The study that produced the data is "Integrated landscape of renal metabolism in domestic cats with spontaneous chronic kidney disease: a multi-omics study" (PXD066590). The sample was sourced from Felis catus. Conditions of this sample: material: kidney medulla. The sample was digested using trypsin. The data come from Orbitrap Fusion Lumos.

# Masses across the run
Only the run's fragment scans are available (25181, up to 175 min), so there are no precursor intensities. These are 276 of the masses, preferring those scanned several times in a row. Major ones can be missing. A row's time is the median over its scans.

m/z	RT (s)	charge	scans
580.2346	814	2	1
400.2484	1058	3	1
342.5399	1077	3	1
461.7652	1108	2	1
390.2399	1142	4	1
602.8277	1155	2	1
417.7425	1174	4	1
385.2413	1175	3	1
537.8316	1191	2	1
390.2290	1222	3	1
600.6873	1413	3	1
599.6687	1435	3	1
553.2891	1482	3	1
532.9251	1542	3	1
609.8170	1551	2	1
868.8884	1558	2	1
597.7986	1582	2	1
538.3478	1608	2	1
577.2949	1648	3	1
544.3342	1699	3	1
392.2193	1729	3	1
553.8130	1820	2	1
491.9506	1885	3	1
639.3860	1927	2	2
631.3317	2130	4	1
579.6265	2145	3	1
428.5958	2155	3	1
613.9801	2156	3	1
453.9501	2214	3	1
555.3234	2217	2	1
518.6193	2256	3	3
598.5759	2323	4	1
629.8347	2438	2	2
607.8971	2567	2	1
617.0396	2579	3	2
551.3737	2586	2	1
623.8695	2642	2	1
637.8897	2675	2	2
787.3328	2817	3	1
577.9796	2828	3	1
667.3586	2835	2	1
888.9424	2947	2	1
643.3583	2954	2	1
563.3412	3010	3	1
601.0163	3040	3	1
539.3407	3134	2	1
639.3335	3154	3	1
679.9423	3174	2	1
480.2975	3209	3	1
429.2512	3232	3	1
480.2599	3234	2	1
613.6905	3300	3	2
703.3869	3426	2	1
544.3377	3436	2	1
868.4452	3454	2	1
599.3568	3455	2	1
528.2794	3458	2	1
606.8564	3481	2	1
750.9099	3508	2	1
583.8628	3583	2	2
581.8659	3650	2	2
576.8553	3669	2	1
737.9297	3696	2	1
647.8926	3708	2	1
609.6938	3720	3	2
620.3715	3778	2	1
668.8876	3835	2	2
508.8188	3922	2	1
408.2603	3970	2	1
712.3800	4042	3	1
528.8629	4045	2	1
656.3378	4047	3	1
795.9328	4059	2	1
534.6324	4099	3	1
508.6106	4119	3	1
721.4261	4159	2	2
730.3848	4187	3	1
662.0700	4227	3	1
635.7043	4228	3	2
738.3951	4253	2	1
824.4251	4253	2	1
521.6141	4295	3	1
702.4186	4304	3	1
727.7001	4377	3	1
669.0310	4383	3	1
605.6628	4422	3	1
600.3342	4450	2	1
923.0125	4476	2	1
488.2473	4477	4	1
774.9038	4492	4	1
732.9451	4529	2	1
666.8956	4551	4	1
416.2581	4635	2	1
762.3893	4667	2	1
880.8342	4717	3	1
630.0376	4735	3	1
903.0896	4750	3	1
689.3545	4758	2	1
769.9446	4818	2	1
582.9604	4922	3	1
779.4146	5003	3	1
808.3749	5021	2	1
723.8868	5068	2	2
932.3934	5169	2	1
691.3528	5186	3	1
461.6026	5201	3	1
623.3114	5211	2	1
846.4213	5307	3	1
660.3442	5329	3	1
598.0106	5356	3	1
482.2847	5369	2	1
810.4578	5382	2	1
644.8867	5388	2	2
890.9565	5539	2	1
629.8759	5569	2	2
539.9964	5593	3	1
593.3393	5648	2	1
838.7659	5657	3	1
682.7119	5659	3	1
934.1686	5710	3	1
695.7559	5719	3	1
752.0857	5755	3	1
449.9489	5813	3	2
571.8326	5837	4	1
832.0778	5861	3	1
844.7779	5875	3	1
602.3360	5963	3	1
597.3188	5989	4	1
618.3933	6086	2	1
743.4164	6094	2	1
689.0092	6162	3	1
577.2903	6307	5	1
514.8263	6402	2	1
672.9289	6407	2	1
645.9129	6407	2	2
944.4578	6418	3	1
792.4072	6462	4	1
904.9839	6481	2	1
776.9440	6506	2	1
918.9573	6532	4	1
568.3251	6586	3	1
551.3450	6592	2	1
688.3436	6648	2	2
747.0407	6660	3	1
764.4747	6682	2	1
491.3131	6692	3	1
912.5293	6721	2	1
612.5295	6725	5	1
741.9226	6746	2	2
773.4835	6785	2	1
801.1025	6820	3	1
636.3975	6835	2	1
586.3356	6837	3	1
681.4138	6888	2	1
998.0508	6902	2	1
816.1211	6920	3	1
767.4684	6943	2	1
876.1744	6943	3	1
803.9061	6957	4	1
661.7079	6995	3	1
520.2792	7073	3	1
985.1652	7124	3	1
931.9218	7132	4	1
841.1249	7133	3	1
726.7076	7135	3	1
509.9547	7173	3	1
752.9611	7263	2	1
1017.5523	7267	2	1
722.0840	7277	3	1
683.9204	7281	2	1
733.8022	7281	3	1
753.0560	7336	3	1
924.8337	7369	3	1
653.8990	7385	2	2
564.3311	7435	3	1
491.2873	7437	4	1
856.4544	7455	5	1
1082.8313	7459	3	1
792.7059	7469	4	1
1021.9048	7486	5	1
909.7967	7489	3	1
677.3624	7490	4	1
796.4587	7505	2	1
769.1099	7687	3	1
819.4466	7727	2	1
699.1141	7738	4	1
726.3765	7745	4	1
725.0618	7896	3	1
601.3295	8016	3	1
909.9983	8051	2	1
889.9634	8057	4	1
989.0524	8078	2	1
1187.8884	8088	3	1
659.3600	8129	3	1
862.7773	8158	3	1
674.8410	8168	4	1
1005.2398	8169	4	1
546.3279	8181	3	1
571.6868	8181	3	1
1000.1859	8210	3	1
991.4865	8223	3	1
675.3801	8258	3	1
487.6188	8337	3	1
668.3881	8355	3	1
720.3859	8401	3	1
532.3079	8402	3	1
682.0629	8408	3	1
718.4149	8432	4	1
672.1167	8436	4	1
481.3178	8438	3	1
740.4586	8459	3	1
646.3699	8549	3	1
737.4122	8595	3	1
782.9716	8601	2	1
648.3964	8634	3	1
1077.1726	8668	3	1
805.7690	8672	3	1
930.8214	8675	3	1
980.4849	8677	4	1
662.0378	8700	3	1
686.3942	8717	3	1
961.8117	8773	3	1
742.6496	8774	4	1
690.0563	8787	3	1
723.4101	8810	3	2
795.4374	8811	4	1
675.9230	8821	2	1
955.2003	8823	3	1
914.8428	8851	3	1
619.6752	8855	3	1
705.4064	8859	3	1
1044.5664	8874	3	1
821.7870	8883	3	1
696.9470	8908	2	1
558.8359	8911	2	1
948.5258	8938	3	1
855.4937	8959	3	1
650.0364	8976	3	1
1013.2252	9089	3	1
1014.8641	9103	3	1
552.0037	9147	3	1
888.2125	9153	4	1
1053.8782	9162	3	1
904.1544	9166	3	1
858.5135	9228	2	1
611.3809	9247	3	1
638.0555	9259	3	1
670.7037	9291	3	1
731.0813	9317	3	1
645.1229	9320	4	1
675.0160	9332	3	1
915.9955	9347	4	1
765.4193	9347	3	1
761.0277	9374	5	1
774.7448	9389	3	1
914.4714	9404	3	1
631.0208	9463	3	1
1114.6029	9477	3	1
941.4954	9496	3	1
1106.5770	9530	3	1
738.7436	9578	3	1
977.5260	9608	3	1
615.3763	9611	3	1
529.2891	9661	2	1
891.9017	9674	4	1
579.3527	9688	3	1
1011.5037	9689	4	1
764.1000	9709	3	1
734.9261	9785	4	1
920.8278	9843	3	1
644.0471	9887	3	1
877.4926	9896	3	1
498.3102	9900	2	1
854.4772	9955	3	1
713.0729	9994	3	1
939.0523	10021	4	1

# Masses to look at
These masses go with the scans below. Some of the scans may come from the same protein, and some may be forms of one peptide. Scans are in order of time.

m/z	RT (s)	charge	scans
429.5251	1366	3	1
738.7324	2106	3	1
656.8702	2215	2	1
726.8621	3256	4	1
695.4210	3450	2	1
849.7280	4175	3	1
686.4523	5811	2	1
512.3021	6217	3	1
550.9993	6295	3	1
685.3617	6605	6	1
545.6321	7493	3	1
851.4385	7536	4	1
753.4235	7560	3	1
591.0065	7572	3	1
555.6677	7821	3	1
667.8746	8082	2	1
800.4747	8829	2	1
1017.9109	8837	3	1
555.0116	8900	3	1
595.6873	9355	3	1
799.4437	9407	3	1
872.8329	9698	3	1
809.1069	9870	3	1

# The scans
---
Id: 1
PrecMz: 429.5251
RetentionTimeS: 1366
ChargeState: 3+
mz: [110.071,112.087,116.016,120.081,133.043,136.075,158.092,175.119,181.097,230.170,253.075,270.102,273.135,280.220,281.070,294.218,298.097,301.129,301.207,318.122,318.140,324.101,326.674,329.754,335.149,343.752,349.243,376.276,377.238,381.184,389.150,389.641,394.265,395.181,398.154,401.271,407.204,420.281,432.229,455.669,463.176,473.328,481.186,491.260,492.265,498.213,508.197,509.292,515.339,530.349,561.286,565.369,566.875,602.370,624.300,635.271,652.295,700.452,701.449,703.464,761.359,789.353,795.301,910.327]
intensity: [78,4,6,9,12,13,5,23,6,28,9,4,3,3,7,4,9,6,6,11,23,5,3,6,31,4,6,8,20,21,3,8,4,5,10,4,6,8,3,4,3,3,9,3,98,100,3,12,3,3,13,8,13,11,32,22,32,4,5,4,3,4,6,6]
What each peak is: y1+ = 175.119, y2+ = 335.149, y3+ = 498.213, y4+ = 635.271, y4++ = 318.140, y5+ = 795.301, y5++ = 398.154, y6+ = 910.327, y6++ = 455.669, b1+ = 377.238, b2+ = 492.265, b3+ = 652.295, b4+ = 789.353, b4++ = 395.181, y1-NH3+ = 158.092, y2-NH3+ = 318.122, y3-NH3+ = 481.186, y5-NH3++ = 389.641, a1+ = 349.243, a3+ = 624.300, a4+ = 761.359, internal C[+57.0215]H-CO = 270.102, internal HY-CO = 273.135, internal C[+57.0215]H = 298.097, internal HY = 301.129, internal YC[+57.0215] = 324.101, immonium H = 110.071, immonium R-NH3 = 112.087, immonium F = 120.081, immonium C(cam) = 133.043, immonium Y = 136.075, tag ion = 230.170
Suggested sequence: [+229.1629]-FDC[+57.0215]HYC[+57.0215]R
Match probability: 99%
Runners-up: none close
Source protein: LIM zinc-binding domain-containing protein (FHL1, A0ABI7WN21)

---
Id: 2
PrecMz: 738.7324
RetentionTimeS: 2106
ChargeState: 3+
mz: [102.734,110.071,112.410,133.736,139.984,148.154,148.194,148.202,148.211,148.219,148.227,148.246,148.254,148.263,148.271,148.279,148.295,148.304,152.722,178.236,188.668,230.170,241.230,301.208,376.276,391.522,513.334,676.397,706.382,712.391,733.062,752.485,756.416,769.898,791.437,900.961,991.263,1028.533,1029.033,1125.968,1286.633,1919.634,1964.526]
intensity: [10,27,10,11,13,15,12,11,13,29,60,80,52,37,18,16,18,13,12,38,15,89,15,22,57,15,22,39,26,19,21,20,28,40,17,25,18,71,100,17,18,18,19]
What each peak is: y1+ = 376.276, y2+ = 513.334, y3+ = 676.397, y8++ = 756.416, y10++ = 900.961, b1+ = 301.208, b8++ = 712.391, b9++ = 769.898, prec-NH3+++ = 733.062, immonium H = 110.071, tag ion = 230.170
Suggested sequence: [+229.1629]-AIC[+57.0215]EAYK[+229.1629]EDYHK[+229.1629]
Match probability: 99%
Runners-up: none close
Source protein: Annexin (ANXA6, A0ABI7Y8N5)

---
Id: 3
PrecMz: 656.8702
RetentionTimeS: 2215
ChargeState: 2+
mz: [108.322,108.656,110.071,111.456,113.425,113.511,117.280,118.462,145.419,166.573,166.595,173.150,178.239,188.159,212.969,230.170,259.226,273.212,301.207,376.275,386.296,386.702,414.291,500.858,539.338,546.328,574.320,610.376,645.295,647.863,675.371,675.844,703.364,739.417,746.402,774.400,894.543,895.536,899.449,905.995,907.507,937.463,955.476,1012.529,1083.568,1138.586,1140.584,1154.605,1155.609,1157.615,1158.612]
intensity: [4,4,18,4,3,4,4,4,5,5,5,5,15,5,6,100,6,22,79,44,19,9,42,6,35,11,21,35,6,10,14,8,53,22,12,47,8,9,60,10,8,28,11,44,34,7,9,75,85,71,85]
What each peak is: y1+ = 376.275, y2+ = 539.338, y3+ = 610.376, y4+ = 739.417, y5+ = 899.449, y6+ = 1012.529, b1+ = 301.207, b2+ = 414.291, b3+ = 574.320, b4+ = 703.364, b5+ = 774.400, b6+ = 937.463, a1+ = 273.212, a2+ = 386.296, a3+ = 546.328, a4+ = 675.371, a5+ = 746.402, prec-H2O++ = 647.863, tag ion = 230.170
Suggested sequence: [+229.1629]-AIC[+57.0215]EAYK[+229.1629]
Match probability: 99%
Runners-up: none close
Source protein: Annexin (ANXA6, A0ABI7Y8N5)

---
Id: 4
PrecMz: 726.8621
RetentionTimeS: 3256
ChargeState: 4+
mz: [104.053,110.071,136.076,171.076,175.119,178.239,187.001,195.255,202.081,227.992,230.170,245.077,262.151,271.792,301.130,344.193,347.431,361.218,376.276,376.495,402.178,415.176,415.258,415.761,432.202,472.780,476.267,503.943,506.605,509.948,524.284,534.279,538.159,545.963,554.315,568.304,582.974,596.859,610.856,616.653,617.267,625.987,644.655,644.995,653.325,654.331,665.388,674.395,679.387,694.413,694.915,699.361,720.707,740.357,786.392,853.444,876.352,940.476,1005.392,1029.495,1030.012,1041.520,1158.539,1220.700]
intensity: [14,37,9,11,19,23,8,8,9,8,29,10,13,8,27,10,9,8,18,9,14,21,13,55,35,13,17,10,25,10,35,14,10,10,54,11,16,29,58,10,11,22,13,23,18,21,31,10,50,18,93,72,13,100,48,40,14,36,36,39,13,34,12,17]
What each peak is: y1+ = 175.119, y3+ = 432.202, y6+ = 699.361, y7+ = 786.392, y9+ = 1029.495, y10+ = 1158.539, b3++ = 415.761, b5++ = 472.780, b6++ = 554.315, b7+ = 1220.700, b7++ = 610.856, b8++ = 679.387, b9+++ = 506.605, b11+++ = 582.974, b12+++ = 625.987, b13+++ = 644.995, y3-NH3+ = 415.176, immonium H = 110.071, immonium Y = 136.076, tag ion = 230.170
Suggested sequence: [+229.1629]-K[+229.1629]QN[+0.9840]GGYIHC[+57.0215]TQEGWSPAVPC[+57.0215]R
Match probability: 95%
Runners-up: none close
Source protein: Sushi domain-containing protein (A0ABI7ZLC8)

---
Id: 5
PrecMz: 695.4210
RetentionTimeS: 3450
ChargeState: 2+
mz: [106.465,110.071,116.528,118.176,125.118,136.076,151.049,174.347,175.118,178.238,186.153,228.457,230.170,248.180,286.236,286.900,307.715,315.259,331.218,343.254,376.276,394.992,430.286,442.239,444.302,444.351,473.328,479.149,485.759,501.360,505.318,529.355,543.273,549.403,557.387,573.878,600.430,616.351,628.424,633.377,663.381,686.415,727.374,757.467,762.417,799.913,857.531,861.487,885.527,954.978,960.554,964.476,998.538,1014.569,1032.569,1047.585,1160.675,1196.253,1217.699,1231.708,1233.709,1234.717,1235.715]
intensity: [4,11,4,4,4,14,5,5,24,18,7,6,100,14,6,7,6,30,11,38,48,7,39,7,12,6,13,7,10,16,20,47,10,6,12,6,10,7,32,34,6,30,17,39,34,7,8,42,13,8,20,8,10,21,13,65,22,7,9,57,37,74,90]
What each peak is: y1+ = 376.276, y2+ = 505.318, y3+ = 633.377, y4+ = 762.417, y5+ = 861.487, y6+ = 960.554, y7+ = 1047.585, b1+ = 343.254, b2+ = 430.286, b3+ = 529.355, b4+ = 628.424, b5+ = 757.467, b6+ = 885.527, b7+ = 1014.569, y3-NH3+ = 616.351, a1+ = 315.259, a3+ = 501.360, a4+ = 600.430, a6+ = 857.531, prec-H2O++ = 686.415, tag ion = 230.170
Suggested sequence: [+229.1629]-LSVVEQEK[+229.1629]
Match probability: 99%
Runners-up: none close
Source protein: phosphopyruvate hydratase (ENO1, A0ABI8AHC4)

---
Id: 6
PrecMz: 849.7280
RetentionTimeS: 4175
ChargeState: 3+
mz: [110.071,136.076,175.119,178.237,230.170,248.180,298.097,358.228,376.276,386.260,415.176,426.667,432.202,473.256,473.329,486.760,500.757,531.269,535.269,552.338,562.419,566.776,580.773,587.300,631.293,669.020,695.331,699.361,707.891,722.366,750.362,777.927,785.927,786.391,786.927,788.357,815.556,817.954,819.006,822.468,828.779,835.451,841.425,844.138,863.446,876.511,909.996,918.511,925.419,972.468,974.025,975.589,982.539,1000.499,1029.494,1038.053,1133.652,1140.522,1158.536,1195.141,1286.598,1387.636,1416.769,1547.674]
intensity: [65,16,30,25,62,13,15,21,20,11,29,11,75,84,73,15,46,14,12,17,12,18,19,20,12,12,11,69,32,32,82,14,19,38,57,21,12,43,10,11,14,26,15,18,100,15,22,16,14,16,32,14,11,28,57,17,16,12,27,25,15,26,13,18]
Against scan 4, the neutral mass is about 357.26 Da lighter. Recurring here: that scan's y1+, y3+, y6+, y7+, y9+ and y10+. Shifted by that mass, divided by the ion's charge: that scan's b7+ to 863.446 (b6+ here), b8++ to 500.757 (b7++ here).
What each peak is: y1+ = 175.119, y3+ = 432.202, y4+ = 531.269, y6+ = 699.361, y7+ = 786.391, y8+ = 972.468, y9+ = 1029.494, y10+ = 1158.536, y11+ = 1286.598, y12+ = 1387.636, y13+ = 1547.674, b1+ = 358.228, b2+ = 473.256, b4+ = 587.300, b5+ = 750.362, b6+ = 863.446, b7+ = 1000.499, b7++ = 500.757, b8++ = 580.773, b9++ = 631.293, b10++ = 695.331, b12++ = 788.357, y3-NH3+ = 415.176, y10-H2O+ = 1140.522, a5+ = 722.366, a6+ = 835.451, internal HC[+57.0215] = 298.097, immonium H = 110.071, immonium Y = 136.076, tag ion = 230.170
Suggested sequence: [+229.1629]-QN[+0.9840]GGYIHC[+57.0215]TQEGWSPAVPC[+57.0215]R
Match probability: 99%
Runners-up: none close
Source protein: Sushi domain-containing protein (A0ABI7ZLC8)

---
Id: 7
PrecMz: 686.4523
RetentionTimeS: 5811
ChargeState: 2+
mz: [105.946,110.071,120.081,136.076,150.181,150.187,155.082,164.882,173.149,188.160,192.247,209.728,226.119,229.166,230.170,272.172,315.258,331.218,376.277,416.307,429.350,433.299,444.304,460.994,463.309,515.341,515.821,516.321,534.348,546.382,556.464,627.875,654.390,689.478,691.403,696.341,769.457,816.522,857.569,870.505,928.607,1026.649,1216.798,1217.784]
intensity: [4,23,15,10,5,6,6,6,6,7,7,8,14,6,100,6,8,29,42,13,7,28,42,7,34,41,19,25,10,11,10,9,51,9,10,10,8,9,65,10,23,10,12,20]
What each peak is: y1+ = 376.277, y2+ = 463.309, y4+ = 689.478, y6+ = 857.569, y7+ = 928.607, b1+ = 331.218, b2+ = 444.304, b3+ = 515.341, a2+ = 416.307, tag ion = 230.170
Suggested sequence: [+229.1629]-TIAPALISK[+229.1629]
Match probability: 99%
Runners-up: none close
Source protein: phosphopyruvate hydratase (ENO1, A0ABI8AHC4)

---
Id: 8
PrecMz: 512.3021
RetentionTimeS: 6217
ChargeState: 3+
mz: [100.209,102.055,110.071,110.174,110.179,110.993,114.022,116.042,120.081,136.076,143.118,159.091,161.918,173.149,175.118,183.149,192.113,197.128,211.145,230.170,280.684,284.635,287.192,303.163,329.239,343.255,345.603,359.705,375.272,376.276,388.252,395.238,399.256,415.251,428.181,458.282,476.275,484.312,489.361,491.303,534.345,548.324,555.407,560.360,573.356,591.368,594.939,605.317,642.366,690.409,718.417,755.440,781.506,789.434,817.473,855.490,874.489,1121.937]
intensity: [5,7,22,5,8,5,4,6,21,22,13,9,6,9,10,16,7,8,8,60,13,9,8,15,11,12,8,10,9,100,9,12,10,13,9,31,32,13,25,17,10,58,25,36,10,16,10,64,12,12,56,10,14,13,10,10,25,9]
What each peak is: y1+ = 376.276, y2+ = 491.303, y3+ = 548.324, b2+ = 458.282, b3+ = 605.317, b5+ = 817.473, b6+ = 874.489, immonium E = 102.055, tag ion = 230.170
Suggested sequence: [+229.1629]-EVM[+15.9949]LVGIGDK[+229.1629]
Match probability: 98%
Runners-up: none close
Source protein: ATP synthase subunit gamma (ATP5F1C, A0ABI7YGW2)

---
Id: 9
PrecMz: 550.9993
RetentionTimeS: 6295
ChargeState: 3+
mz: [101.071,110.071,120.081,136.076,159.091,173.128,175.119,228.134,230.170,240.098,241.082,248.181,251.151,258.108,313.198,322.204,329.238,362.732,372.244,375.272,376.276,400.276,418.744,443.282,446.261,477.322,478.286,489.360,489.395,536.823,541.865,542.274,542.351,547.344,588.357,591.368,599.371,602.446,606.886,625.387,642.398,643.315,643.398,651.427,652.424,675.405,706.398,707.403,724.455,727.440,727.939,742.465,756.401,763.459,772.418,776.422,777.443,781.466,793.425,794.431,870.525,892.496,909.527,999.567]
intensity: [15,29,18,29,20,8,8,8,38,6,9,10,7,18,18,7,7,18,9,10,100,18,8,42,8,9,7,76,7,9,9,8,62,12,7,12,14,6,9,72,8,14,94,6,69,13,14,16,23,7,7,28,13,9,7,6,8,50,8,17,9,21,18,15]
What each peak is: y1+ = 376.276, y2+ = 489.360, y3+ = 652.424, y4+ = 781.466, y5+ = 909.527, b2+ = 372.244, b3+ = 443.282, b4+ = 542.351, b5+ = 643.398, b6+ = 742.465, b7+ = 870.525, b8+ = 999.567, y4-H2O+ = 763.459, y5-NH3+ = 892.496, y5-H2O++ = 446.261, b5-H2O+ = 625.387, b6-H2O+ = 724.455, internal VQ = 228.134, internal QE-H2O = 240.098, internal QE = 258.108, immonium Q = 101.071, immonium Y = 136.076, tag ion = 230.170
Suggested sequence: [+229.1629]-AAAVTVQEYLK[+229.1629]
Match probability: 99%
Runners-up: none close
Source protein: Villin-1 (VIL1, A0ABI7YPH3)
Apparently also in the isolation window: [+229.1629]-TFLDSVLTTHER (3+, m/z 549.97): y1+ = 175.119, b2+ = 478.286, b3+ = 591.368, y5+ = 643.315, b4+ = 706.398, y6+ = 756.401, b5+ = 793.425

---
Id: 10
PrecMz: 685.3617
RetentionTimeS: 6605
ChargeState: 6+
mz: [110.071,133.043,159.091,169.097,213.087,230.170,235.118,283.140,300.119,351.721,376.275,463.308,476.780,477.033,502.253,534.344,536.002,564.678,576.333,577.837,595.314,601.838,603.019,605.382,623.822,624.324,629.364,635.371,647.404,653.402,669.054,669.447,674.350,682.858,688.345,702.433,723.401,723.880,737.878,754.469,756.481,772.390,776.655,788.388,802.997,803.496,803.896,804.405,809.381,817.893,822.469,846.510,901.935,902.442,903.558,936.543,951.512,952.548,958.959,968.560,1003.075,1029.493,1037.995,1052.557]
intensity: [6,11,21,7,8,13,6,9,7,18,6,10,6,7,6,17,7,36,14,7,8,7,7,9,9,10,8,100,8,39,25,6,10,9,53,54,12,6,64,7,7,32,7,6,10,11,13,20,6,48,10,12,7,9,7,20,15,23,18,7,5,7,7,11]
What each peak is: y1+ = 376.275, y2+ = 463.308, y3+ = 534.344, y4+ = 605.382, y5+ = 702.433, y5++ = 351.721, y7+ = 936.543, y8++ = 647.404, y10++ = 754.469, y11++ = 802.997, y12++ = 846.510, y12+++ = 564.678, y13+++ = 603.019, y14++ = 952.548, y14+++ = 635.371, y15++ = 1003.075, y15+++ = 669.054, b3+ = 576.333, b4+ = 723.401, b5+ = 822.469, b6+ = 951.512, b7+ = 1052.557, b8++ = 595.314, b9++ = 623.822, b10++ = 688.345, b11++ = 737.878, b12++ = 817.893, b14++ = 901.935, b15++ = 958.959, b12-NH3++ = 809.381, internal PA = 169.097, internal PD = 213.087, internal PH = 235.118, internal PAN = 283.140, internal PDS = 300.119, internal PTIK[+229.1629] = 669.447, internal PTIK[+229.1629]PH = 903.558, immonium H = 110.071, immonium C(cam) = 133.043, immonium W = 159.091, tag ion = 230.170, b9++ M+1 = 624.324, y11++ M+1 = 803.496, b14++ M+1 = 902.442
Suggested sequence: [+229.1629]-AFQFVETHGEVC[+57.0215]PANWTPDSPTIK[+229.1629]PHPAASK[+229.1629]
Match probability: 99%
Runners-up: none close
Source protein: Thioredoxin-dependent peroxide reductase, mitochondrial (PRDX3, A0ABI7WRS3)

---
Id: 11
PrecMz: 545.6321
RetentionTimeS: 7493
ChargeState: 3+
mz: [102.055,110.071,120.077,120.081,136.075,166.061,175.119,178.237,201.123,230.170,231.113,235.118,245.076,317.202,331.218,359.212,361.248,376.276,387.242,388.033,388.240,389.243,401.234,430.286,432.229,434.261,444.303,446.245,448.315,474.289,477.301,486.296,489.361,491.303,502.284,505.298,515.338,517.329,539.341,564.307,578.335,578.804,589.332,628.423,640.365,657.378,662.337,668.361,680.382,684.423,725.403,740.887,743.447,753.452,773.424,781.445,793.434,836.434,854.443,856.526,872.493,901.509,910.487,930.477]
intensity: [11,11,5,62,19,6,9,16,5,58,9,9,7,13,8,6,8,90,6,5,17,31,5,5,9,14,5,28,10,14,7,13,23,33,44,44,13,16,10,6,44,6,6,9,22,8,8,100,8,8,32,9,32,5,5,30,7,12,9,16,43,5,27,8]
What each peak is: y1+ = 376.276, y2+ = 491.303, y3+ = 578.335, y4+ = 725.403, y5+ = 854.443, b2+ = 434.261, b3+ = 505.298, b4+ = 668.361, b5+ = 781.445, b6+ = 910.487, y5-H2O+ = 836.434, a3+ = 477.301, a4+ = 640.365, a5+ = 753.452, immonium E = 102.055, immonium F = 120.081, immonium Y = 136.075, tag ion = 230.170
Suggested sequence: [+229.1629]-GFAYIEFSDK[+229.1629]
Match probability: 99%
Runners-up: none close
Source protein: BCL2L2-PABPN1 readthrough (BCL2L2-PABPN1, A0ABI7YD02)

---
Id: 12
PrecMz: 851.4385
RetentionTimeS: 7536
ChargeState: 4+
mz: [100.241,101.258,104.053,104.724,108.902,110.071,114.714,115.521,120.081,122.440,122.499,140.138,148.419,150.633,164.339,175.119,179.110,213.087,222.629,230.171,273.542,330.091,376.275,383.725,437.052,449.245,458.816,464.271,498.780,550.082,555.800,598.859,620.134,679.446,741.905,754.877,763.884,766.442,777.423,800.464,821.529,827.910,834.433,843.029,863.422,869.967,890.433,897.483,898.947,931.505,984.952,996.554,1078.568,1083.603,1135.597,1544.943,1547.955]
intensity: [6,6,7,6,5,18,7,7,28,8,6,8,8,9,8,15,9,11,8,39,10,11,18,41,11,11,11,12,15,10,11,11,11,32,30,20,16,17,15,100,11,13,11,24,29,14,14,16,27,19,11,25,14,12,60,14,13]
What each peak is: y1+ = 175.119, y7+ = 800.464, y8+ = 931.505, y9+ = 1078.568, y10+ = 1135.597, b5+ = 766.442, b5++ = 383.725, b6+ = 897.483, b6++ = 449.245, b7+ = 996.554, b7++ = 498.780, b8++ = 555.800, b12++ = 763.884, b13++ = 827.910, b14++ = 863.422, b15++ = 898.947, b12-H2O++ = 754.877, b15-NH3++ = 890.433, immonium M = 104.053, immonium H = 110.071, immonium F = 120.081, tag ion = 230.171
Suggested sequence: [+229.1629]-HQGTIMVNEEGTQAAAVTTVGFMPLSTQVR
Match probability: 90%
Runners-up: none close
Source protein: Serpin domain-containing protein (SERPIND1, A0ABI8AET7)

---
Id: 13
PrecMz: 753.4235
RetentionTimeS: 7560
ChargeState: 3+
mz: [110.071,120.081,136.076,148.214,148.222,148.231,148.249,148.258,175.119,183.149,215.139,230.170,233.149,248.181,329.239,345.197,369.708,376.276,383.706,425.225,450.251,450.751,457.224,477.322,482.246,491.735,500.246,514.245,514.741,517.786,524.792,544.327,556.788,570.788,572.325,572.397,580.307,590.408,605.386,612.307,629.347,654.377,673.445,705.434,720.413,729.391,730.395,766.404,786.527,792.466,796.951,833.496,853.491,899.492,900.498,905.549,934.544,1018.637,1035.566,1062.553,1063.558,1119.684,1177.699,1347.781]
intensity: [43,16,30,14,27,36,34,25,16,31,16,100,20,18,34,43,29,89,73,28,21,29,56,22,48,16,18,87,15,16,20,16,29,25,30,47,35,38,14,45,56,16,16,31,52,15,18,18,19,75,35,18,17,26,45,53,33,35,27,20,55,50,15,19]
What each peak is: y1+ = 376.276, y2+ = 477.322, y3+ = 590.408, y4+ = 705.434, y5+ = 792.466, y6+ = 905.549, y7+ = 1018.637, y8+ = 1119.684, y3-H2O+ = 572.397, b10-NH3++ = 612.307, immonium H = 110.071, tag ion = 230.170
Suggested sequence: [+229.1629]-NGGLGHM[+15.9949]NITLLSDLTK[+229.1629]
Match probability: 99%
Runners-up: none close
Source protein: Thioredoxin-dependent peroxide reductase, mitochondrial (PRDX3, A0ABI7WRS3)

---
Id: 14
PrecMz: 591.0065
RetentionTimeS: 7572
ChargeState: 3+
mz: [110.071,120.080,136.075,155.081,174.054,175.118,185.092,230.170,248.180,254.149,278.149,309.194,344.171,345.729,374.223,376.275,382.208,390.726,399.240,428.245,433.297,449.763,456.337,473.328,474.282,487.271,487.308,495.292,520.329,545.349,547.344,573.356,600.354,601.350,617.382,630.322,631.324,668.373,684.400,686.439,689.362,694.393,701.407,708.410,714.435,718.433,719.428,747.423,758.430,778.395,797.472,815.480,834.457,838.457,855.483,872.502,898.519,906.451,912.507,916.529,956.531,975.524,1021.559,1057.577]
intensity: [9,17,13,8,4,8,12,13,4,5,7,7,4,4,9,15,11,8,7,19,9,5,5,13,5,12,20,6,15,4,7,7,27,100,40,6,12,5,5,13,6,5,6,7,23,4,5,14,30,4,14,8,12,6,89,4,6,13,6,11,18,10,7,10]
What each peak is: y1+ = 175.118, y3+ = 474.282, y5+ = 701.407, y6+ = 758.430, y7+ = 855.483, y7++ = 428.245, y8+ = 956.531, y9+ = 1057.577, b2+ = 374.223, b3+ = 487.308, b4+ = 601.350, b5+ = 714.435, b6+ = 815.480, b7+ = 916.529, y2-NH3+ = 344.171, y7-NH3+ = 838.457, b6-H2O+ = 797.472, b7-H2O+ = 898.519, a4+ = 573.356, a5+ = 686.439, internal PG = 155.081, internal PGV = 254.149, internal PGVQ = 382.208, internal PGVQI = 495.292, tag ion = 230.170
Suggested sequence: [+229.1629]-GSLNITTPGVQIWR
Match probability: 99%
Runners-up: none close
Source protein: Villin-1 (VIL1, A0ABI7YPH3)

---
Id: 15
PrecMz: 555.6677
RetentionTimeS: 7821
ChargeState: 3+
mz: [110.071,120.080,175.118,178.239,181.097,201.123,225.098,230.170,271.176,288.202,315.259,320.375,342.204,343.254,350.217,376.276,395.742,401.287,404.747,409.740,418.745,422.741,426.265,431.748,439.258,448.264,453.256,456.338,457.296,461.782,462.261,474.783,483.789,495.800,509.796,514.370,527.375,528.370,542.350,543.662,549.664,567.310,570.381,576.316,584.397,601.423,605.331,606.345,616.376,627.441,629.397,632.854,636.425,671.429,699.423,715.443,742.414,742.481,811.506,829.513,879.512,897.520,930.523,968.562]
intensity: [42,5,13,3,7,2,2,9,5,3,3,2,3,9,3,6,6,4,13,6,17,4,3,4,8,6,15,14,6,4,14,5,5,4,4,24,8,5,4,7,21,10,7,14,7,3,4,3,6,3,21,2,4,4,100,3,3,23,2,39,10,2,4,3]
What each peak is: y1+ = 175.118, y2+ = 288.202, y3+ = 401.287, y4+ = 514.370, y5+ = 629.397, y6+ = 742.481, y7+ = 829.513, y8++ = 483.789, y11++ = 605.331, b1+ = 343.254, b2+ = 456.338, b3+ = 527.375, b4+ = 584.397, b5+ = 699.423, b6++ = 418.745, b7++ = 462.261, b9++ = 576.316, b10++ = 632.854, y2-NH3+ = 271.176, y7-H2O+ = 811.506, y8-H2O++ = 474.783, b6-H2O++ = 409.740, b7-H2O++ = 453.256, b8-H2O++ = 509.796, b9-H2O++ = 567.310, a1+ = 315.259, a5+ = 671.429, prec-H2O+++ = 549.664, internal SI = 201.123, internal HS = 225.098, internal IDL = 342.204, immonium H = 110.071, tag ion = 230.170
Suggested sequence: [+229.1629]-LLAGDHSIDLLLR
Match probability: 99%
Runners-up: none close
Source protein: SPARC like 1 (SPARCL1, A0ABI7YN95)

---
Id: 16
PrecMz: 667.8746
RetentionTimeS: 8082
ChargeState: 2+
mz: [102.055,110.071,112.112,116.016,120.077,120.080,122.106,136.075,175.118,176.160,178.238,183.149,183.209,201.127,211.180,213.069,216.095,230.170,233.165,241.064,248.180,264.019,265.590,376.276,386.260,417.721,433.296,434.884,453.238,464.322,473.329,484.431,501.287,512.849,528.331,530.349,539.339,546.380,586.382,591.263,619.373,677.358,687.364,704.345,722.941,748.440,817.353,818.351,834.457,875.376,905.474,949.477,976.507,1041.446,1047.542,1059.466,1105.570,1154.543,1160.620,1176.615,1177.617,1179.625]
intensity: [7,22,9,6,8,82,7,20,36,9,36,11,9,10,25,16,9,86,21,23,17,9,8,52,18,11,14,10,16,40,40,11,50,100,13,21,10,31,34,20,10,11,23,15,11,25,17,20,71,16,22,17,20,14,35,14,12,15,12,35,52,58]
What each peak is: y1+ = 175.118, y7+ = 834.457, y8+ = 949.477, b2+ = 386.260, b3+ = 501.287, b4+ = 687.364, b6+ = 905.474, b7+ = 976.507, b8+ = 1047.542, b9+ = 1160.620, immonium F = 120.080, tag ion = 230.170
Suggested sequence: [+229.1629]-GVDWFAAAIR
Match probability: 99%
Runners-up: none close
Source protein: Major facilitator superfamily (MFS) profile domain-containing protein (A0ABI7ZSW6)

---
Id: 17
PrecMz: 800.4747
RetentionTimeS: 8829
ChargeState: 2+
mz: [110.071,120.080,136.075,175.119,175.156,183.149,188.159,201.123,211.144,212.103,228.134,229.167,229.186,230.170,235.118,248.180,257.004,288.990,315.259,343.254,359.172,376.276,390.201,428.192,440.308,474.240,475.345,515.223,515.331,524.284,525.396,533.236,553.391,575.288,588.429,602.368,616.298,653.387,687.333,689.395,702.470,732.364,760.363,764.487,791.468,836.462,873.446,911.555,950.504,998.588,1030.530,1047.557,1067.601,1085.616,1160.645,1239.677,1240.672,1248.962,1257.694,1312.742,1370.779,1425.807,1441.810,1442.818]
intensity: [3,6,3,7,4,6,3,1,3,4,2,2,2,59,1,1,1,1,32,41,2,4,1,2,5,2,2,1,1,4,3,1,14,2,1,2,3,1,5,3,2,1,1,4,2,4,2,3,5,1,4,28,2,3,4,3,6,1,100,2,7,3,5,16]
What each peak is: y1+ = 175.119, y4+ = 515.331, y5+ = 602.368, y6+ = 689.395, y7+ = 836.462, y8+ = 950.504, y9+ = 1047.557, y9++ = 524.284, y10+ = 1160.645, y11+ = 1257.694, b1+ = 343.254, b2+ = 440.308, b3+ = 553.391, b5+ = 764.487, b6+ = 911.555, b7+ = 998.588, b8+ = 1085.616, b10+ = 1312.742, y9-NH3+ = 1030.530, y11-H2O+ = 1239.677, y11-NH3+ = 1240.672, b8-H2O+ = 1067.601, a1+ = 315.259, a3+ = 525.396, prec-H2O++ = 791.468, internal PL-CO = 183.149, internal SL = 201.123, internal PL = 211.144, internal PN = 212.103, internal LN = 228.134, internal PNF = 359.172, internal PNFSS = 533.236, immonium F = 120.080, tag ion = 230.170
Suggested sequence: [+229.1629]-LPLPNFSSLNLR
Match probability: 99%
Runners-up: none close
Source protein: Vimentin (VIM, A0ABI7YXG4)

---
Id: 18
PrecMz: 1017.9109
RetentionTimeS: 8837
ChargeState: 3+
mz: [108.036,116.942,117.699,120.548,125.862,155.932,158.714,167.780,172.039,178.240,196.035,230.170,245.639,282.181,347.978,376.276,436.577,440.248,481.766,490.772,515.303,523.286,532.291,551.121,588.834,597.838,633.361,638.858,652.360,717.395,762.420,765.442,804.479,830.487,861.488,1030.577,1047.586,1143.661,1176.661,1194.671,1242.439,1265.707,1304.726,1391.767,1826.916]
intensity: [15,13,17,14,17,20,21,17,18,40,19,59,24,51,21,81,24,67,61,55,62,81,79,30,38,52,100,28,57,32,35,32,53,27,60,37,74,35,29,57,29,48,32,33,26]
What each peak is: y1+ = 376.276, y4+ = 762.420, y5+ = 861.488, y7+ = 1047.586, y10+ = 1304.726, y11+ = 1391.767, b3+ = 515.303, b4+ = 652.360, b5+ = 765.442, b6++ = 440.248, b7++ = 490.772, b9+ = 1194.671, b9++ = 597.838, b10+ = 1265.707, b10++ = 633.361, b12++ = 717.395, b14++ = 830.487, b7-H2O++ = 481.766, b8-H2O++ = 532.291, b9-H2O+ = 1176.661, b9-H2O++ = 588.834, internal IAP = 282.181, tag ion = 230.170
Suggested sequence: [+229.1629]-AVDHINTTIAPALISSGLSVVEQEK[+229.1629] with an M+1 precursor
Match probability: 99%
Runners-up: none close
Source protein: a variant or close relative of phosphopyruvate hydratase (ENO1, A0ABI8AHC4)

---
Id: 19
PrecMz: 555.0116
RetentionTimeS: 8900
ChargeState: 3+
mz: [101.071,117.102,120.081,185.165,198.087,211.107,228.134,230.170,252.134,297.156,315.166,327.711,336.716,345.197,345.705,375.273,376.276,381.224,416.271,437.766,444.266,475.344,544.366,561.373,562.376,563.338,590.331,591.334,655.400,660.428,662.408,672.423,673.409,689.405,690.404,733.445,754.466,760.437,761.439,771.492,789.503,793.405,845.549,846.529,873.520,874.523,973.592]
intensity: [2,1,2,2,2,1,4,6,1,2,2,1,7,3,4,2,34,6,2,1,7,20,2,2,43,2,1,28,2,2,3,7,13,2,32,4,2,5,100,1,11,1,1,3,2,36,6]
What each peak is: y1+ = 376.276, y2+ = 475.344, y3+ = 562.376, y5+ = 789.503, b1+ = 345.197, b2+ = 444.266, b3+ = 591.334, b4+ = 690.404, b5+ = 761.439, b6+ = 874.523, b7+ = 973.592, y3-H2O+ = 544.366, y4-H2O+ = 672.423, y4-NH3+ = 673.409, y4-H2O++ = 336.716, y5-H2O+ = 771.492, a2+ = 416.271, a3+ = 563.338, a4+ = 662.408, a5+ = 733.445, a6+ = 846.529, internal VQ = 228.134, internal VQS-H2O = 297.156, internal VQS = 315.166, immonium Q = 101.071, immonium F = 120.081, tag ion = 230.170
Suggested sequence: [+229.1629]-DVFVAIVQSVK[+229.1629]
Match probability: 99%
Runners-up: none close
Source protein: Annexin (ANXA6, A0ABI7Y8N5)

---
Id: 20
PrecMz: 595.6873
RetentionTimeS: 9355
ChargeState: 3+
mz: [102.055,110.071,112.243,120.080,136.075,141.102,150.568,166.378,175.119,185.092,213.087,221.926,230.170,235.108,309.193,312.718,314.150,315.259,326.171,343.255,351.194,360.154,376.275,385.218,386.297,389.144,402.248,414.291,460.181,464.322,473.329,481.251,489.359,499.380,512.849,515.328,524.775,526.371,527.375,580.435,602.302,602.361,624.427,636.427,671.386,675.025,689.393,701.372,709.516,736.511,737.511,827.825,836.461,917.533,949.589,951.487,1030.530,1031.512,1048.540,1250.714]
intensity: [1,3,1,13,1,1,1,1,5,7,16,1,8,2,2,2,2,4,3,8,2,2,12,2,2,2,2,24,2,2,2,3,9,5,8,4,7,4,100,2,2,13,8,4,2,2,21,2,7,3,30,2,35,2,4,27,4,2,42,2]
Compared with scan 17, this peptide measures about 185.11 Da heavier. The peaks in common include scan 17's b1+, y1+, y4+, y5+, y6+ and y7+. Moved by the same mass: that scan's b5+ to 949.589 (b7+ here).
What each peak is: y1+ = 175.119, y3+ = 402.248, y4+ = 515.328, y5+ = 602.361, y6+ = 689.393, y7+ = 836.461, y8+ = 951.487, y9+ = 1048.540, y9++ = 524.775, b1+ = 343.255, b2+ = 414.291, b3+ = 527.375, b4+ = 624.427, b5+ = 737.511, b7+ = 949.589, y3-NH3+ = 385.218, y6-H2O+ = 671.386, y9-H2O+ = 1030.530, y9-NH3+ = 1031.512, a1+ = 315.259, a2+ = 386.297, a3+ = 499.380, a5+ = 709.516, internal PN[+0.9840]-CO = 185.092, internal PN[+0.9840] = 213.087, internal FS = 235.108, internal LPN[+0.9840] = 326.171, internal PN[+0.9840]F = 360.154, immonium F = 120.080, tag ion = 230.170
Suggested sequence: [+229.1629]-IALPLPN[+0.9840]FSSLNLR
Match probability: 99%
Runners-up: none close
Source protein: Vimentin (VIM, A0ABI7YXG4)

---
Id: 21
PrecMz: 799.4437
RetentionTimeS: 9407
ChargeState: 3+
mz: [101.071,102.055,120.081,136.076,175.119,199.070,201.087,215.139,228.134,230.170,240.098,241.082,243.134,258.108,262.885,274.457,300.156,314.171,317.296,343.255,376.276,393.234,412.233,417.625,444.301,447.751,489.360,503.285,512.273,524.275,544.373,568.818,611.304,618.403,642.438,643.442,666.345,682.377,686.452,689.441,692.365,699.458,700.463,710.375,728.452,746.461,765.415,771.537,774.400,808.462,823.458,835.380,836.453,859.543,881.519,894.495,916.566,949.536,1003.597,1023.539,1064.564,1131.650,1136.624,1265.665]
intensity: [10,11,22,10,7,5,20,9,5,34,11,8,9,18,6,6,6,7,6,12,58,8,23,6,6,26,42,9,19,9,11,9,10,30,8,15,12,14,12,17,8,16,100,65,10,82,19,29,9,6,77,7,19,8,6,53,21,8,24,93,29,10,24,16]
What each peak is: y1+ = 376.276, y2+ = 489.360, y3+ = 618.403, y4+ = 689.441, y5+ = 746.461, y6+ = 859.543, y7+ = 916.566, y8+ = 1003.597, y9+ = 1131.650, b1+ = 393.234, b2+ = 524.275, b3+ = 611.304, b4+ = 710.375, b5+ = 823.458, b6+ = 894.495, b7+ = 1023.539, b8+ = 1136.624, b9+ = 1265.665, y5-H2O+ = 728.452, b4-H2O+ = 692.365, a4+ = 682.377, internal AE = 201.087, internal EL-CO = 215.139, internal GLG = 228.134, internal EQ-H2O = 240.098, internal EL = 243.134, internal EQ = 258.108, internal IAE = 314.171, immonium Q = 101.071, immonium E = 102.055, immonium Y = 136.076, tag ion = 230.170
Suggested sequence: [+229.1629]-YMSVIAELEQSGLGAELK[+229.1629]
Match probability: 99%
Runners-up: none close
Source protein: ATP synthase mitochondrial F1 complex assembly factor 1 (ATPAF1, A0ABI8AAA8)

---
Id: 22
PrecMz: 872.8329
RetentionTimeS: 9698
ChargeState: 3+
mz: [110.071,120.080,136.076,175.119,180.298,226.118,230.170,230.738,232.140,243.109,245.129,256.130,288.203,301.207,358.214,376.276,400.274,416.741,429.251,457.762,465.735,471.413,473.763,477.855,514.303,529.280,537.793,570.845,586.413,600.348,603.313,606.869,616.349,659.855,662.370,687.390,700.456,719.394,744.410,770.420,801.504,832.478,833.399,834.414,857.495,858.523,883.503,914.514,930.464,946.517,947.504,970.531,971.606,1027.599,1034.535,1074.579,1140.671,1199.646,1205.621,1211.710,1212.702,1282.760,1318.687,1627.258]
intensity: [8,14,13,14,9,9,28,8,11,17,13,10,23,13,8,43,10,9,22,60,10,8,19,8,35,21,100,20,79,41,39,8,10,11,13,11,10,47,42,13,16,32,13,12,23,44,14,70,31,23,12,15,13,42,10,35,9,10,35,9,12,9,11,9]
What each peak is: y1+ = 376.276, y3+ = 586.413, y4+ = 700.456, y5+ = 801.504, y6+ = 858.523, y7+ = 971.606, b1+ = 301.207, b2+ = 400.274, b4+ = 662.370, b5+ = 719.394, b6+ = 832.478, b7+ = 946.517, b8+ = 1074.579, b9+ = 1205.621, immonium F = 120.080, tag ion = 230.170
Suggested sequence: [+229.1629]-AVFN[+0.9840]GLNQMIVVELGTNPLK[+229.1629]
Match probability: 98%
Runners-up: none close
Source protein: Decorin (DCN, A0ABI7XAI6)

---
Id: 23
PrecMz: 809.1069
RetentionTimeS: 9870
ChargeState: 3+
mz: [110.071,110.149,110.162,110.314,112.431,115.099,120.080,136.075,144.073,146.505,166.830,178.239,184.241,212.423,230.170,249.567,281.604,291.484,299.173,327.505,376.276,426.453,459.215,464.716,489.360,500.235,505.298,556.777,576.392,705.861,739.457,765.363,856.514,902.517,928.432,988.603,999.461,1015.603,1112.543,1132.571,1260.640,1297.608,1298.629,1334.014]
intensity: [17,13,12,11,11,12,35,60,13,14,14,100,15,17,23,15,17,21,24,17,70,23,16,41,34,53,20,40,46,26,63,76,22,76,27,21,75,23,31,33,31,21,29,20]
What each peak is: y1+ = 376.276, y2+ = 489.360, y3+ = 576.392, y4+ = 739.457, y5+ = 902.517, y6+ = 1015.603, b4+ = 765.363, b5+ = 928.432, b6+ = 999.461, b7+ = 1112.543, internal LAN = 299.173, immonium Y = 136.075, tag ion = 230.170
Suggested sequence: [+229.1629]-N[+0.9840]YQEYALANIIYYSLK[+229.1629]
Match probability: 75%
Runners-up: [+229.1629]-NYQ[+0.9840]EYALANIIYYSLK[+229.1629] (20%)
Source protein: ATP synthase subunit gamma (ATP5F1C, A0ABI7YGW2)

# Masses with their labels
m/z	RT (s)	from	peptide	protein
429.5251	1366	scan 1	[+229.1629]-FDC[+57.0215]HYC[+57.0215]R	FHL1
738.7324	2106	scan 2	[+229.1629]-AIC[+57.0215]EAYK[+229.1629]EDYHK[+229.1629]	ANXA6
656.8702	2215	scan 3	[+229.1629]-AIC[+57.0215]EAYK[+229.1629]	ANXA6
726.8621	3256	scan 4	[+229.1629]-K[+229.1629]QN[+0.9840]GGYIHC[+57.0215]TQEGWSPAVPC[+57.0215]R	Sushi domain-containing protein (A0ABI7ZLC8)
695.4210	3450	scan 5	[+229.1629]-LSVVEQEK[+229.1629]	ENO1
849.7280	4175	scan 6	[+229.1629]-QN[+0.9840]GGYIHC[+57.0215]TQEGWSPAVPC[+57.0215]R	Sushi domain-containing protein (A0ABI7ZLC8)
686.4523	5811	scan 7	[+229.1629]-TIAPALISK[+229.1629]	ENO1
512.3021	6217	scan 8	[+229.1629]-EVM[+15.9949]LVGIGDK[+229.1629]	ATP5F1C
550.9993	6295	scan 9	[+229.1629]-AAAVTVQEYLK[+229.1629]	VIL1
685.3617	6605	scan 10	[+229.1629]-AFQFVETHGEVC[+57.0215]PANWTPDSPTIK[+229.1629]PHPAASK[+229.1629]	PRDX3
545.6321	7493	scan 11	[+229.1629]-GFAYIEFSDK[+229.1629]	BCL2L2-PABPN1
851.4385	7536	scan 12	[+229.1629]-HQGTIMVNEEGTQAAAVTTVGFMPLSTQVR	SERPIND1
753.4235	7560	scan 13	[+229.1629]-NGGLGHM[+15.9949]NITLLSDLTK[+229.1629]	PRDX3
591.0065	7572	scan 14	[+229.1629]-GSLNITTPGVQIWR	VIL1
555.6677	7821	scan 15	[+229.1629]-LLAGDHSIDLLLR	SPARCL1
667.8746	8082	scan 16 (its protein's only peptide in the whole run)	[+229.1629]-GVDWFAAAIR	Major facilitator superfamily (MFS) profile domain-containing protein (A0ABI7ZSW6) (rests on one peptide)
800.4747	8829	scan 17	[+229.1629]-LPLPNFSSLNLR	VIM
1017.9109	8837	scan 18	[+229.1629]-AVDHINTTIAPALISSGLSVVEQEK[+229.1629] with an M+1 precursor	a variant or close relative of ENO1
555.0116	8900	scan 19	[+229.1629]-DVFVAIVQSVK[+229.1629]	ANXA6
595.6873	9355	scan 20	[+229.1629]-IALPLPN[+0.9840]FSSLNLR	VIM
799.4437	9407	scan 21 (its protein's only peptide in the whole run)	[+229.1629]-YMSVIAELEQSGLGAELK[+229.1629]	ATPAF1 (rests on one peptide)
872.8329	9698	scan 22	[+229.1629]-AVFN[+0.9840]GLNQMIVVELGTNPLK[+229.1629]	DCN
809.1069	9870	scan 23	[+229.1629]-N[+0.9840]YQEYALANIIYYSLK[+229.1629] (site uncertain)	ATP5F1C

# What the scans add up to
- Scans 2, 3 and 19: 3 peptides of Annexin (ANXA6, A0ABI7Y8N5). These scans cover residues 539-550 and 649-659 of its 734 residues.
- Scans 4 and 6: 2 peptides of Sushi domain-containing protein (A0ABI7ZLC8). These scans cover residues 56-76 of its 223 residues.
- Scans 5, 7 and 18: 3 peptides of phosphopyruvate hydratase (ENO1, A0ABI8AHC4) or of its close relatives.
- Scans 8 and 23: 2 peptides of ATP synthase subunit gamma (ATP5F1C, A0ABI7YGW2). These scans cover residues 127-136 and 228-243 of its 298 residues.
- Scans 9 and 14: 2 peptides of Villin-1 (VIL1, A0ABI7YPH3). These scans cover residues 10-23 and 673-683 of its 827 residues.
- Scans 10 and 13: 2 peptides of Thioredoxin-dependent peroxide reductase, mitochondrial (PRDX3, A0ABI7WRS3). These scans cover residues 151-167 and 219-249 of its 257 residues.
- Scans 17 and 20: 2 peptides of Vimentin (VIM, A0ABI7YXG4). These scans cover residues 411-424 of its 466 residues.